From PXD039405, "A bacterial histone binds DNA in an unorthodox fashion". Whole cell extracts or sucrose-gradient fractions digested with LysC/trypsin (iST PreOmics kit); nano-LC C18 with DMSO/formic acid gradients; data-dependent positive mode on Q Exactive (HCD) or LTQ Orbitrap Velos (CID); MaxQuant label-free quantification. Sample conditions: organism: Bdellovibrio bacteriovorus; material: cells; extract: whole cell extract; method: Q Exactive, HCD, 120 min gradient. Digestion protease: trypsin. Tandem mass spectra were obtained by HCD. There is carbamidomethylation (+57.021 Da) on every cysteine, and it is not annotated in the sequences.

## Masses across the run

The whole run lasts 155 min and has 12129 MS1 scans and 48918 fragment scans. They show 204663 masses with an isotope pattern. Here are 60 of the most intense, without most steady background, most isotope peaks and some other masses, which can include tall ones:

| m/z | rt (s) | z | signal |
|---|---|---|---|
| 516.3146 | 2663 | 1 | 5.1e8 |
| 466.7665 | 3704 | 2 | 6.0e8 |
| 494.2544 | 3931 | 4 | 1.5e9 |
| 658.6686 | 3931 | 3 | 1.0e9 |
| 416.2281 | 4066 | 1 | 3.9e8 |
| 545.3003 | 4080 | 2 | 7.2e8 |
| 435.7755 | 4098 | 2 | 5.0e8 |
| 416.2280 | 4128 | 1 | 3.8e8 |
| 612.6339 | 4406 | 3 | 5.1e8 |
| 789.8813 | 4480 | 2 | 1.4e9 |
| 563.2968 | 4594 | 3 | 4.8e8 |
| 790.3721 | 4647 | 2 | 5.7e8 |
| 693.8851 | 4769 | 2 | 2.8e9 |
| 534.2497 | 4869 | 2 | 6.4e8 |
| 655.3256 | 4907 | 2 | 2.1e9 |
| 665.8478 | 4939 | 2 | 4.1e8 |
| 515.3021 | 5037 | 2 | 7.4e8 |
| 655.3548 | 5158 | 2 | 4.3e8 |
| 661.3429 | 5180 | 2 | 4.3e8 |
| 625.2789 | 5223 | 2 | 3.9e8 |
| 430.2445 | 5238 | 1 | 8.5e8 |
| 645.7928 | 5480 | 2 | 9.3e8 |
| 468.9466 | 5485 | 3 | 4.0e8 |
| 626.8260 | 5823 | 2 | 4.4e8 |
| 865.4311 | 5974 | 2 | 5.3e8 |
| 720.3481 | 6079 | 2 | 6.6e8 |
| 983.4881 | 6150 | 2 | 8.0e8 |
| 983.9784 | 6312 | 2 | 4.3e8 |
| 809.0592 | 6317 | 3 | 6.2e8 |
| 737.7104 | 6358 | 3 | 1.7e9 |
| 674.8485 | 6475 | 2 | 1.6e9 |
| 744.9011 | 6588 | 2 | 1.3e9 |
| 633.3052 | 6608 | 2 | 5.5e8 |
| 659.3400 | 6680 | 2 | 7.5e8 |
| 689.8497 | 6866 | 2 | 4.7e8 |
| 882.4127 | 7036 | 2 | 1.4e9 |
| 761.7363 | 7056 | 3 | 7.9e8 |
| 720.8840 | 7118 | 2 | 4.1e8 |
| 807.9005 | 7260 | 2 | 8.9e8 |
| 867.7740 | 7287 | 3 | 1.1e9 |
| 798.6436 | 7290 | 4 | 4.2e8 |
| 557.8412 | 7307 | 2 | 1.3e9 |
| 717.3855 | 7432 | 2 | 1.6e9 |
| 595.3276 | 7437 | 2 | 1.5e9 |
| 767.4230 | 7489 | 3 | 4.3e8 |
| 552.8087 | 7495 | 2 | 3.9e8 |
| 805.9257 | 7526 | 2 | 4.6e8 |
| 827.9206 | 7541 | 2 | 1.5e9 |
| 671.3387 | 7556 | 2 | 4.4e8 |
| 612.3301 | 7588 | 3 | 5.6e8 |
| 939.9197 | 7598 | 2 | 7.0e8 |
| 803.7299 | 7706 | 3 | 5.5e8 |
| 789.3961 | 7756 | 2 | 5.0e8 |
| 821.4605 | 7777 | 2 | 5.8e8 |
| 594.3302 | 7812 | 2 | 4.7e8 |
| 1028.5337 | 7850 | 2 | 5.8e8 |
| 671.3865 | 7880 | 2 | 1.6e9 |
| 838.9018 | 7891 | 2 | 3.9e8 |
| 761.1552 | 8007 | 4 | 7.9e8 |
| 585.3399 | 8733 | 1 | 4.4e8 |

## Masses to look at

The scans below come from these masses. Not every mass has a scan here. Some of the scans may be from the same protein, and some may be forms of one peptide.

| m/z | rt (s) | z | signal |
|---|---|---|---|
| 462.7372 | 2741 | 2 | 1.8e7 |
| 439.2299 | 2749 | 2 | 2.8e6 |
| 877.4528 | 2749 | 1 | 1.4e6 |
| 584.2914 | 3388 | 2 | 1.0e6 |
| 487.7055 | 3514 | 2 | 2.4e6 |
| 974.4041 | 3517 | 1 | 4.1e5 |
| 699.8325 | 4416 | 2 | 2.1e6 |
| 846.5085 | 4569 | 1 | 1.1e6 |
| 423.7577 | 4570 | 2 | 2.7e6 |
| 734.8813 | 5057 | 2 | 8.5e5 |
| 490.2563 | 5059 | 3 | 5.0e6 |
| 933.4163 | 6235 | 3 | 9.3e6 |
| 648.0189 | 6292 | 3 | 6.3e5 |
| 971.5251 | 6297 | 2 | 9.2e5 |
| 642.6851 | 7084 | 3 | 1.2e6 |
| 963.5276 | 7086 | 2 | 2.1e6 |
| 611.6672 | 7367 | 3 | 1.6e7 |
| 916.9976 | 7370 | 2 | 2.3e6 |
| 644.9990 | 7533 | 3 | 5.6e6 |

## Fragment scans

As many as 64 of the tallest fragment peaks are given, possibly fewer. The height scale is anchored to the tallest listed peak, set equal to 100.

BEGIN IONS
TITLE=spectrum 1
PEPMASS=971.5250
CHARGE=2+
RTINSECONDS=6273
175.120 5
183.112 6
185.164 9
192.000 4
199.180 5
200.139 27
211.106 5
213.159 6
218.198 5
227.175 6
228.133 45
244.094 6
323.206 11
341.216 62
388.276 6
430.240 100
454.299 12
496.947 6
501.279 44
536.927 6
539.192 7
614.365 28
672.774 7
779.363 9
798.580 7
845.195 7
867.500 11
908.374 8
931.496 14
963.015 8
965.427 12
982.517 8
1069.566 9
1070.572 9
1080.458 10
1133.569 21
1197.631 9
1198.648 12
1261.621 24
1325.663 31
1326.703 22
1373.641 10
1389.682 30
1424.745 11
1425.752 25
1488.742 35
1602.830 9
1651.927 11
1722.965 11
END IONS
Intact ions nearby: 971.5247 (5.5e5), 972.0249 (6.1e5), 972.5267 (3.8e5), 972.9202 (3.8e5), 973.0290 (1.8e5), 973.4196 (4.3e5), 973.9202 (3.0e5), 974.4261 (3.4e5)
Top hit: QVLIVQQSDGM(ox)ILAPASR
Certainty: 0.99
Protein: FHA domain-containing protein (Bd0472, Q6MQJ4)
Assigned peaks:
175.120 y1 +R
430.240 y4 +PAS
501.279 y5 +A
614.365 y6 +L
931.496 y9 +GM(ox)I
1133.569 y11 +SD
1261.621 y12 +Q
1389.682 y13 +Q
1488.742 y14 +V
228.133 b2 +QV
341.216 b3 +L
454.299 b4 +I
867.500 y9-CH4SO
1069.566 y11-CH4SO
211.106 b2-NH3
323.206 b3-H2O
1424.745 b13-NH3
200.139 a2
963.015 precursor-NH3++
185.164 internal VL-CO
199.180 internal LI-CO
213.159 internal VL
227.175 internal LI
1070.572 y11-CH4SO 13C

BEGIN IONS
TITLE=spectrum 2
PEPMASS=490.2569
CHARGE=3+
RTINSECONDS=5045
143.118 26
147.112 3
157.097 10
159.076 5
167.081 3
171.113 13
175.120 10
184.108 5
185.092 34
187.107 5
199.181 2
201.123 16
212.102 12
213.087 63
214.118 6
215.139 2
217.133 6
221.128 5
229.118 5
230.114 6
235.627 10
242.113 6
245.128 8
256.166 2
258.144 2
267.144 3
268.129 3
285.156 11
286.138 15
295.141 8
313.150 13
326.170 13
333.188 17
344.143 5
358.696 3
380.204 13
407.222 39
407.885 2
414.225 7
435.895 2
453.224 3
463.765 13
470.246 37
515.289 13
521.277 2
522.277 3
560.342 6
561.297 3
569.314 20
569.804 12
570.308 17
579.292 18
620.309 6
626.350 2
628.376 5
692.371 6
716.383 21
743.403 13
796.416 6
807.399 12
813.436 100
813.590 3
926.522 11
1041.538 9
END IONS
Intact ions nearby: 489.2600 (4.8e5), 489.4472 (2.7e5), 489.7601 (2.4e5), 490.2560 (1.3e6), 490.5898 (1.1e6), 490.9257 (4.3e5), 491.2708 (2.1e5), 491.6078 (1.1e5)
Top hit: AGTTPDLPFVHSAR
Certainty: 0.99
Protein: FHA domain-containing protein (Bd0472, Q6MQJ4)
Assigned peaks:
175.120 y1 +R
333.188 y3 +SA
470.246 y4 +H
235.627 y4++
569.314 y5 +V
716.383 y6 +F
358.696 y6++
813.436 y7 +P
407.222 y7++
926.522 y8 +L
463.765 y8++
1041.538 y9 +D
521.277 y9++
569.804 y10++ +P
230.114 b3 +AGT
453.224 y4-NH3
796.416 y7-NH3
561.297 y10-NH3++
212.102 b3-H2O
313.150 b4-H2O
159.076 internal GT
185.092 internal PD-CO
201.123 internal DL-CO
213.087 internal PD
217.133 internal PF-CO
229.118 internal DL
245.128 internal PF
326.170 internal PDL
570.308 y10++ 13C

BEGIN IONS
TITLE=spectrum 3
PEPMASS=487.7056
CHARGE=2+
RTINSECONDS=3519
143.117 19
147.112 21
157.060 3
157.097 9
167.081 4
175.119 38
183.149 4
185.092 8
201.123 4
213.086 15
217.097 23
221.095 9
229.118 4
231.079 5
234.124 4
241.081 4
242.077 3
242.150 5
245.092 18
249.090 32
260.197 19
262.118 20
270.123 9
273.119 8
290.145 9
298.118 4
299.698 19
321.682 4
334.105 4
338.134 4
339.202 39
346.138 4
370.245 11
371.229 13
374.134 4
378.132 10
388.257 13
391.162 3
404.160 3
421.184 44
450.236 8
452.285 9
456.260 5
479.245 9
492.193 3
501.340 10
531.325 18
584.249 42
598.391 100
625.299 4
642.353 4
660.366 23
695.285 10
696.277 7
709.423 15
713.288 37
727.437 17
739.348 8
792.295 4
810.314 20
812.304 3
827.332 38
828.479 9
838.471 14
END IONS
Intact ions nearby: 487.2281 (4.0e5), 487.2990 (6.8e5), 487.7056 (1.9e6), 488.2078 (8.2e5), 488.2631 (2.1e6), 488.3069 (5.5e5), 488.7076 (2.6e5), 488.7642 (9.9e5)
Top hit: FNEYMDR
Certainty: 0.99
Protein: FHA domain-containing protein (Bd0472, Q6MQJ4)
Assigned peaks:
175.119 y1 +R
290.145 y2 +D
421.184 y3 +M
584.249 y4 +Y
713.288 y5 +E
827.332 y6 +N
262.118 b2 +FN
391.162 b3 +E
273.119 y2-NH3
404.160 y3-NH3
695.285 y5-H2O
810.314 y6-NH3
245.092 b2-NH3
374.134 b3-NH3
234.124 a2
Probably co-isolated: M(ox)TEPIQIK [z=2] - y1 147.112, b2 249.090, y2 260.197, b3 378.132, y3 388.257, y4 501.340, y5 598.391, y6 727.437, y7 828.479

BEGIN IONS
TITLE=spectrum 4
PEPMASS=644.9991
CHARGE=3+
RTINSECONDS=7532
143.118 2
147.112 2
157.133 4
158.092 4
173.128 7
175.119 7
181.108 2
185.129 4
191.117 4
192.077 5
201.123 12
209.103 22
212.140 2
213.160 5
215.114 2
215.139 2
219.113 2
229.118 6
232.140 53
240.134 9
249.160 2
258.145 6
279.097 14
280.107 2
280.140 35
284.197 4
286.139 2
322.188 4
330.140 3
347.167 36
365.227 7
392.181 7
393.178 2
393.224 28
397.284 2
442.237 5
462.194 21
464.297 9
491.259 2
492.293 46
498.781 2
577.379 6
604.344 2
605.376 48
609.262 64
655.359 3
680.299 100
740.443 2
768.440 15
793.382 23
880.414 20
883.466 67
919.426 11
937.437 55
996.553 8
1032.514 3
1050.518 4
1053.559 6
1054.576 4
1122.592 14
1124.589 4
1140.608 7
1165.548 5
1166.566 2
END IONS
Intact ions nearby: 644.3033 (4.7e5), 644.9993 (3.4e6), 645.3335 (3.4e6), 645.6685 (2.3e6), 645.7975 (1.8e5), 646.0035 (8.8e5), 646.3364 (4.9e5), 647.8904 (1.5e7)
Top hit: AHAIVLYDIGSLAFDDGR
Certainty: 0.99
Protein: FHA domain-containing protein (Bd0472, Q6MQJ4)
Assigned peaks:
175.119 y1 +R
232.140 y2 +G
347.167 y3 +D
462.194 y4 +D
609.262 y5 +F
680.299 y6 +A
793.382 y7 +L
880.414 y8 +S
937.437 y9 +G
1050.518 y10 +I
1165.548 y11 +D
209.103 b2 +AH
280.140 b3 +A
393.224 b4 +I
492.293 b5 +V
605.376 b6 +L
768.440 b7 +Y
883.466 b8 +D
442.237 b8++
996.553 b9 +I
498.781 b9++
1140.608 b11 +GS
158.092 y1-NH3
215.114 y2-NH3
330.140 y3-NH3
919.426 y9-H2O
1032.514 y10-H2O
1122.592 b11-H2O
181.108 a2
365.227 a4
464.297 a5
577.379 a6
740.443 a7
157.133 internal AI-CO
173.128 internal SL-CO
185.129 internal AI
191.117 internal AF-CO
201.123 internal SL
213.160 internal IV
219.113 internal AF
229.118 internal DI
240.134 internal IGS-H2O
258.145 internal IGS
279.097 internal YD
284.197 internal AIV
286.139 internal DIG
322.188 internal HAI
392.181 internal LYD

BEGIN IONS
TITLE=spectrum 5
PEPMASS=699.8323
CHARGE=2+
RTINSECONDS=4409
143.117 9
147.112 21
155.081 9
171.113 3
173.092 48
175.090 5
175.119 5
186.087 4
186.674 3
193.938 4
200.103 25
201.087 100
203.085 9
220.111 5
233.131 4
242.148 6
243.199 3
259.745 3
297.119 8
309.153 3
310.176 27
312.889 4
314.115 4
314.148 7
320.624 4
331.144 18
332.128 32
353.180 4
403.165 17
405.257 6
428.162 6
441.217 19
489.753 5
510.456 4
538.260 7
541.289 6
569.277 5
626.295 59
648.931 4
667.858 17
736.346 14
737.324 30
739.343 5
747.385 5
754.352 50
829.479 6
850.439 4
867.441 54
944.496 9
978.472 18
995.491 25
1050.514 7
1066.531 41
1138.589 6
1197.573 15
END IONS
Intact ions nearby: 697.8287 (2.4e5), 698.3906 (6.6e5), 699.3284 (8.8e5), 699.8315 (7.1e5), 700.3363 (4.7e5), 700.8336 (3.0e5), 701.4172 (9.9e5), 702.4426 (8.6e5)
Top hit: AEMAQLQGQMYK selected as M+1
Certainty: 0.50
Close rivals: AEMAQIQGQMYK selected as M+1 (confidence 0.50)
The I/L forms fit the peaks equally well.
Protein: FHA domain-containing protein (Bd0472, Q6MQJ4)
Assigned peaks under the best match:
147.112 y1 +K
310.176 y2 +Y
441.217 y3 +M
569.277 y4 +Q
626.295 y5 +G
754.352 y6 +Q
867.441 y7 +L
995.491 y8 +Q
1066.531 y9 +A
1197.573 y10 +M
201.087 b2 +AE
332.128 b3 +M
403.165 b4 +A
737.324 y6-NH3
978.472 y8-NH3
314.115 b3-H2O
173.092 a2
175.090 internal MA-CO
186.087 internal QG
200.103 internal AQ
203.085 internal MA
242.148 internal QL
331.144 internal MAQ

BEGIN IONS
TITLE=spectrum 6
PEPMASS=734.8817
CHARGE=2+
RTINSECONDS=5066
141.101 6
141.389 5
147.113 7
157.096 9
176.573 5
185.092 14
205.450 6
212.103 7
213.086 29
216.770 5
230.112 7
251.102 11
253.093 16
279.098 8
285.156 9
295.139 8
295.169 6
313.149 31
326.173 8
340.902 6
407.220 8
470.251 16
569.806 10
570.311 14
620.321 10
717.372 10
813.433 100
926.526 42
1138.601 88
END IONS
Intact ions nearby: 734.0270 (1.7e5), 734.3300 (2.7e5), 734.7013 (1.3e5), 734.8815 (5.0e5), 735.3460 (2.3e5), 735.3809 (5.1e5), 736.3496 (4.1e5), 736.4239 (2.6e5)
The same neutral mass as scan 2, at another charge and at about the same time. Recurring here: scan 2's b3, y4, y7, y7++, y8 and y10++.
Top hit: AGTTPDLPFVHSAR
Certainty: 0.90
Protein: FHA domain-containing protein (Bd0472, Q6MQJ4)
Assigned peaks:
470.251 y4
813.433 y7 +PFV
407.220 y7++
926.526 y8 +L
1138.601 y10 +PD
569.806 y10++
620.321 y11++ +T
230.112 b3 +AGT
212.103 b3-H2O
313.149 b4-H2O
185.092 internal PD-CO
213.086 internal PD
326.173 internal PDL

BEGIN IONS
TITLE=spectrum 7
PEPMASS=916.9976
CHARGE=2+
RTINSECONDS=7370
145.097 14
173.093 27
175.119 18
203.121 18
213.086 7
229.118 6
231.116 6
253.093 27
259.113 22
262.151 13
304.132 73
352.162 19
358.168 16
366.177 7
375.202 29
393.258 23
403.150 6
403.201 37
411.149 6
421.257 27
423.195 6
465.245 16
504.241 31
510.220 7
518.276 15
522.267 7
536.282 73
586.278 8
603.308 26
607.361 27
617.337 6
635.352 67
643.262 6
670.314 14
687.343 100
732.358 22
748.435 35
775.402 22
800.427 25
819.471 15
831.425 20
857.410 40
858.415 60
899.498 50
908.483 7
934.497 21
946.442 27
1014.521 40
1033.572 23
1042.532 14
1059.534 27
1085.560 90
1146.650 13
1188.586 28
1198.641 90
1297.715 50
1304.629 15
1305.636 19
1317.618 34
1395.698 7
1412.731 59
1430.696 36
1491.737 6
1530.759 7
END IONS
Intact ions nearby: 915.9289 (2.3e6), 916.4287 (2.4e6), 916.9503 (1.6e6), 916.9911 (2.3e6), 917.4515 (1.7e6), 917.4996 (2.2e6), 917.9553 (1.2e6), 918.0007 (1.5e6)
Top hit: LGIHDVIADVIPAQESR
Certainty: 0.99
Protein: FHA domain-containing protein (Bd0472, Q6MQJ4)
Assigned peaks:
175.119 y1 +R
262.151 y2 +S
687.343 y6
800.427 y7 +I
899.498 y8 +V
1014.521 y9 +D
1085.560 y10 +A
1198.641 y11 +I
1297.715 y12 +V
1412.731 y13 +D
775.402 y14++ +H
421.257 b4
536.282 b5 +D
635.352 b6 +V
748.435 b7 +I
819.471 b8 +A
934.497 b9 +D
1033.572 b10 +V
1146.650 b11 +I
670.314 y6-NH3
518.276 b5-H2O
617.337 b6-H2O
607.361 a6
908.483 precursor-NH3++
253.093 internal HD
352.162 internal HDV
366.177 internal IHD
423.195 internal GIHD
465.245 internal IHDV
Probably co-isolated: TAMVIEELDVEVENNK [z=2] - b2 173.093, b3 304.132, b4 403.201, y4 504.241, y5 603.308, y7 831.425, y8 946.442, y9 1059.534, y11 1317.618, y12 1430.696

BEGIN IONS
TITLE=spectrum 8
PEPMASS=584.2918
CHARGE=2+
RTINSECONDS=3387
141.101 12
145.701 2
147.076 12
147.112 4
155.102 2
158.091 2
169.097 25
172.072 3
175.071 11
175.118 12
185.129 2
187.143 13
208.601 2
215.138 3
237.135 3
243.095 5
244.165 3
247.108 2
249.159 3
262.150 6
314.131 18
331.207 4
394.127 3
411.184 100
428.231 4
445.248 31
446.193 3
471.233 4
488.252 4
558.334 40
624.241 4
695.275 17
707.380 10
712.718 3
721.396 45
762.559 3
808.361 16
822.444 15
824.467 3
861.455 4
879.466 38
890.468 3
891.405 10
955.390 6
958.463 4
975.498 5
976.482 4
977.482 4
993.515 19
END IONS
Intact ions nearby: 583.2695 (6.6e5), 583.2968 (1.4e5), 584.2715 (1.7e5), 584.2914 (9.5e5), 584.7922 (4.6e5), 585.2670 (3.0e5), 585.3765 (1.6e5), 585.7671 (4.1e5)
Top hit: SSNGTYLNGVR
Certainty: 0.99
Protein: FHA domain-containing protein (Bd0472, Q6MQJ4)
Assigned peaks:
175.118 y1 +R
331.207 y3 +GV
445.248 y4 +N
558.334 y5 +L
721.396 y6 +Y
822.444 y7 +T
879.466 y8 +G
993.515 y9 +N
175.071 b2 +SS
158.091 y1-NH3
861.455 y8-H2O
975.498 y9-H2O
976.482 y9-NH3
488.252 y9-H2O++
147.076 a2
172.072 internal NG
977.482 y9-NH3 13C
Probably co-isolated: TLM(ox)IACSDSR [z=2] - b2 215.138, y2 262.150, y5 624.241, y6 695.275, y7 808.361, y8 955.390

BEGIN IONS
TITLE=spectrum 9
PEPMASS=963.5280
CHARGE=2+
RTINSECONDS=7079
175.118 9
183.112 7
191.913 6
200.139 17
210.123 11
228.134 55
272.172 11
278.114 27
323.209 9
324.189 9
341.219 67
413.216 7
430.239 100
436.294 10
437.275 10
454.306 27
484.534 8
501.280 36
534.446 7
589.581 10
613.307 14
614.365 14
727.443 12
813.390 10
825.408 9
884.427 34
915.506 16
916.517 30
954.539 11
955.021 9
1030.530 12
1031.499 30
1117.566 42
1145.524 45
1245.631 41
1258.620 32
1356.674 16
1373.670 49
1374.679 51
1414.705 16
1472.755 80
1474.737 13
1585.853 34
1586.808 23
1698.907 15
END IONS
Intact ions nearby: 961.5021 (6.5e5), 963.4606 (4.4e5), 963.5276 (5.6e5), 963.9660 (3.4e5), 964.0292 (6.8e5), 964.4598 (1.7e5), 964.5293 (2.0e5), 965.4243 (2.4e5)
Against scan 1, this peptide measures about 15.99 Da lighter. Recurring here: that scan's b2, b3, b4, y1, y4, y5 and y6. Shifted by that mass: that scan's y9 to 915.506, y11 to 1117.566, y12 to 1245.631, y13 to 1373.670, y14 to 1472.755.
Top hit: QVLIVQQSDGMILAPASR
Certainty: 0.99
Protein: FHA domain-containing protein (Bd0472, Q6MQJ4)
Assigned peaks:
175.118 y1 +R
430.239 y4 +PAS
501.280 y5 +A
614.365 y6 +L
727.443 y7 +I
915.506 y9 +GM
1030.530 y10 +D
1117.566 y11 +S
1245.631 y12 +Q
1373.670 y13 +Q
1472.755 y14 +V
1585.853 y15 +I
1698.907 y16 +L
228.134 b2 +QV
341.219 b3 +L
454.306 b4 +I
413.216 y4-NH3
1356.674 y13-NH3
210.123 b2-H2O
323.209 b3-H2O
324.189 b3-NH3
436.294 b4-H2O
437.275 b4-NH3
200.139 a2
954.539 precursor-H2O++
955.021 precursor-NH3++
1374.679 y13 13C

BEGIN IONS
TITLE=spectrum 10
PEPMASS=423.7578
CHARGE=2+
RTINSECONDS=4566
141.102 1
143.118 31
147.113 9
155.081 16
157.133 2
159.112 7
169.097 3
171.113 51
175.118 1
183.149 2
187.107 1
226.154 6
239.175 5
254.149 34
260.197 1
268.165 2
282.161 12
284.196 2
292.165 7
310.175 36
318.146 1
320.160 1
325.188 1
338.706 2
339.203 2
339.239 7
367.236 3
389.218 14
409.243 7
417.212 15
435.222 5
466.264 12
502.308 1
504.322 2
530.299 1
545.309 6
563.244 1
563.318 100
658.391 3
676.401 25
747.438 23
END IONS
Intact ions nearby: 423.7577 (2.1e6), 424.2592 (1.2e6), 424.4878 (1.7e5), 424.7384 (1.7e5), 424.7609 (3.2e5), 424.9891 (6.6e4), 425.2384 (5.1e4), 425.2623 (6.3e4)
Top hit: VALPGVYK
Certainty: 0.99
Protein: FHA domain-containing protein (Bd0472, Q6MQJ4)
Assigned peaks:
147.113 y1 +K
310.175 y2 +Y
409.243 y3 +V
466.264 y4 +G
563.318 y5 +P
282.161 y5++
676.401 y6 +L
338.706 y6++
747.438 y7 +A
171.113 b2 +VA
284.196 b3 +L
292.165 y2-H2O
143.118 a2
155.081 internal PG
254.149 internal PGV
268.165 internal LPG
320.160 internal GVY
339.203 internal ALPG
367.236 internal LPGV
417.212 internal PGVY

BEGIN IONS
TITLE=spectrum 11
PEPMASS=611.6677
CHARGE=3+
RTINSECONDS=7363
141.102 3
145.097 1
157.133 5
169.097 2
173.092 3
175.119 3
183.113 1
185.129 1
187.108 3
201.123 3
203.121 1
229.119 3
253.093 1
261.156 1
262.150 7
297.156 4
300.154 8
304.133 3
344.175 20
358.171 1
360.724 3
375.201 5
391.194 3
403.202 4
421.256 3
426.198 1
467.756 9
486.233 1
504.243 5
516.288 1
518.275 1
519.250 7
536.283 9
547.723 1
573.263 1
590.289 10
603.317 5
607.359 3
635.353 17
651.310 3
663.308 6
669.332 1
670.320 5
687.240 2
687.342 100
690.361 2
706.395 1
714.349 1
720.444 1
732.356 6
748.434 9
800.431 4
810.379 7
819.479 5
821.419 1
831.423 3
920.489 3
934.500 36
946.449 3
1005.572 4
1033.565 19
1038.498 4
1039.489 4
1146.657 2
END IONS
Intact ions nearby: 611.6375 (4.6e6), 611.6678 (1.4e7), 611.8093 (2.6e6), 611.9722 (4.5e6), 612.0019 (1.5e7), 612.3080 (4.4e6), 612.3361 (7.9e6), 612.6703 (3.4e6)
The same neutral mass as scan 7, at another charge and at about the same time. Recurring here: that scan's b8, b9, b10, b11, y1, y2, y6 and y7.
Top hit: LGIHDVIADVIPAQESR
Certainty: 0.99
Protein: FHA domain-containing protein (Bd0472, Q6MQJ4)
Assigned peaks:
175.119 y1 +R
262.150 y2 +S
391.194 y3 +E
519.250 y4 +Q
590.289 y5 +A
687.342 y6 +P
344.175 y6++
800.431 y7 +I
421.256 b4
536.283 b5 +D
635.353 b6 +V
748.434 b7 +I
819.479 b8 +A
934.500 b9 +D
467.756 b9++
1033.565 b10 +V
1146.657 b11 +I
573.263 y5-NH3
669.332 y6-H2O
670.320 y6-NH3
518.275 b5-H2O
821.419 b16-NH3++
607.359 a6
720.444 a7
1005.572 a10
141.102 internal PA-CO
157.133 internal IA-CO
169.097 internal PA
185.129 internal IA
253.093 internal HD
297.156 internal PAQ
300.154 internal IAD
426.198 internal PAQE
Probably co-isolated: TAMVIEELDVEVENNK [z=3] - b2 173.092, y2 261.156, b3 304.133, y3 375.201, b4 403.202, y4 504.243, b5 516.288, y6 732.356, y7 831.423, y8 946.449

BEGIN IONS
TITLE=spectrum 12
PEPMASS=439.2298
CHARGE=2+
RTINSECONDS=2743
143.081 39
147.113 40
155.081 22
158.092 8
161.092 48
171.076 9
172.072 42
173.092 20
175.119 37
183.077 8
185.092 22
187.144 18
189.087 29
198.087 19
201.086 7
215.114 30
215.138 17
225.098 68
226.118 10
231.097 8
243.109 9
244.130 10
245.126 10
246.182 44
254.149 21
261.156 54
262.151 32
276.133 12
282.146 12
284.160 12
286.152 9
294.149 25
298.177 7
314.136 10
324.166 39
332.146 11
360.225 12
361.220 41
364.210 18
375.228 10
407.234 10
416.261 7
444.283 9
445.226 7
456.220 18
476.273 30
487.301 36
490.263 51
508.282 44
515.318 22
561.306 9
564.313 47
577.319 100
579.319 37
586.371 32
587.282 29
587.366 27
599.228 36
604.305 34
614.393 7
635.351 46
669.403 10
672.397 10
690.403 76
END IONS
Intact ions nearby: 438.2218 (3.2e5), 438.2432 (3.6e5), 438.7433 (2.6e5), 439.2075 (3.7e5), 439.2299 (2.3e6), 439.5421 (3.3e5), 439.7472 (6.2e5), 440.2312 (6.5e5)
Top hit: GGGAAGFVNK
Certainty: 0.99
Protein: FHA domain-containing protein (Bd0472, Q6MQJ4)
Assigned peaks:
147.113 y1 +K
261.156 y2 +N
360.225 y3 +V
564.313 y5 +GF
635.351 y6 +A
172.072 b3 +GGG
243.109 b4 +A
244.130 y2-NH3
490.263 y4-NH3
225.098 b4-H2O
215.114 a4
276.133 internal AGF

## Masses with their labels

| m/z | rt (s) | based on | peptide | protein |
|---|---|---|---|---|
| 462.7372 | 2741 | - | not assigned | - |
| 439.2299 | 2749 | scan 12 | GGGAAGFVNK | FHA domain-containing protein (Q6MQJ4) |
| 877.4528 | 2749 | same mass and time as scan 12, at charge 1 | GGGAAGFVNK | FHA domain-containing protein (Q6MQJ4) |
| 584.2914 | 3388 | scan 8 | SSNGTYLNGVR | FHA domain-containing protein (Q6MQJ4) |
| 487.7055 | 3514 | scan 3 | FNEYMDR | FHA domain-containing protein (Q6MQJ4) |
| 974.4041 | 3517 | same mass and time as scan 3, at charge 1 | FNEYMDR | FHA domain-containing protein (Q6MQJ4) |
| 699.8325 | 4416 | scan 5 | AEMAQLQGQMYK selected as M+1 (I or L uncertain) | FHA domain-containing protein (Q6MQJ4) |
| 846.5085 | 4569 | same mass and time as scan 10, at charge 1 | VALPGVYK | FHA domain-containing protein (Q6MQJ4) |
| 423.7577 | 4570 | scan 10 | VALPGVYK | FHA domain-containing protein (Q6MQJ4) |
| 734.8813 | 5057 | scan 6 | AGTTPDLPFVHSAR | FHA domain-containing protein (Q6MQJ4) |
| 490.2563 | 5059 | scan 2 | AGTTPDLPFVHSAR | FHA domain-containing protein (Q6MQJ4) |
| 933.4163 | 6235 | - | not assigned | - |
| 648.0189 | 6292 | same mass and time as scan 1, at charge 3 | QVLIVQQSDGM(ox)ILAPASR | FHA domain-containing protein (Q6MQJ4) |
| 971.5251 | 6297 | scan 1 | QVLIVQQSDGM(ox)ILAPASR | FHA domain-containing protein (Q6MQJ4) |
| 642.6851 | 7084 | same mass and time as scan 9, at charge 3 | QVLIVQQSDGMILAPASR | FHA domain-containing protein (Q6MQJ4) |
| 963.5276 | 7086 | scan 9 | QVLIVQQSDGMILAPASR | FHA domain-containing protein (Q6MQJ4) |
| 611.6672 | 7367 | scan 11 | LGIHDVIADVIPAQESR | FHA domain-containing protein (Q6MQJ4) |
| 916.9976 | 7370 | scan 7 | LGIHDVIADVIPAQESR | FHA domain-containing protein (Q6MQJ4) |
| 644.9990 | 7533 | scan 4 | AHAIVLYDIGSLAFDDGR | FHA domain-containing protein (Q6MQJ4) |

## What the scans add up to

- Scans 1, 2, 3, 4, 5, 6, 7, 8, 9, 10, 11 and 12: 9 peptides of FHA domain-containing protein (Bd0472, Q6MQJ4). These scans cover residues 61-71, 83-99, 177-191, 273-304, 339-356, 436-445 and 482-493 of its 557 residues.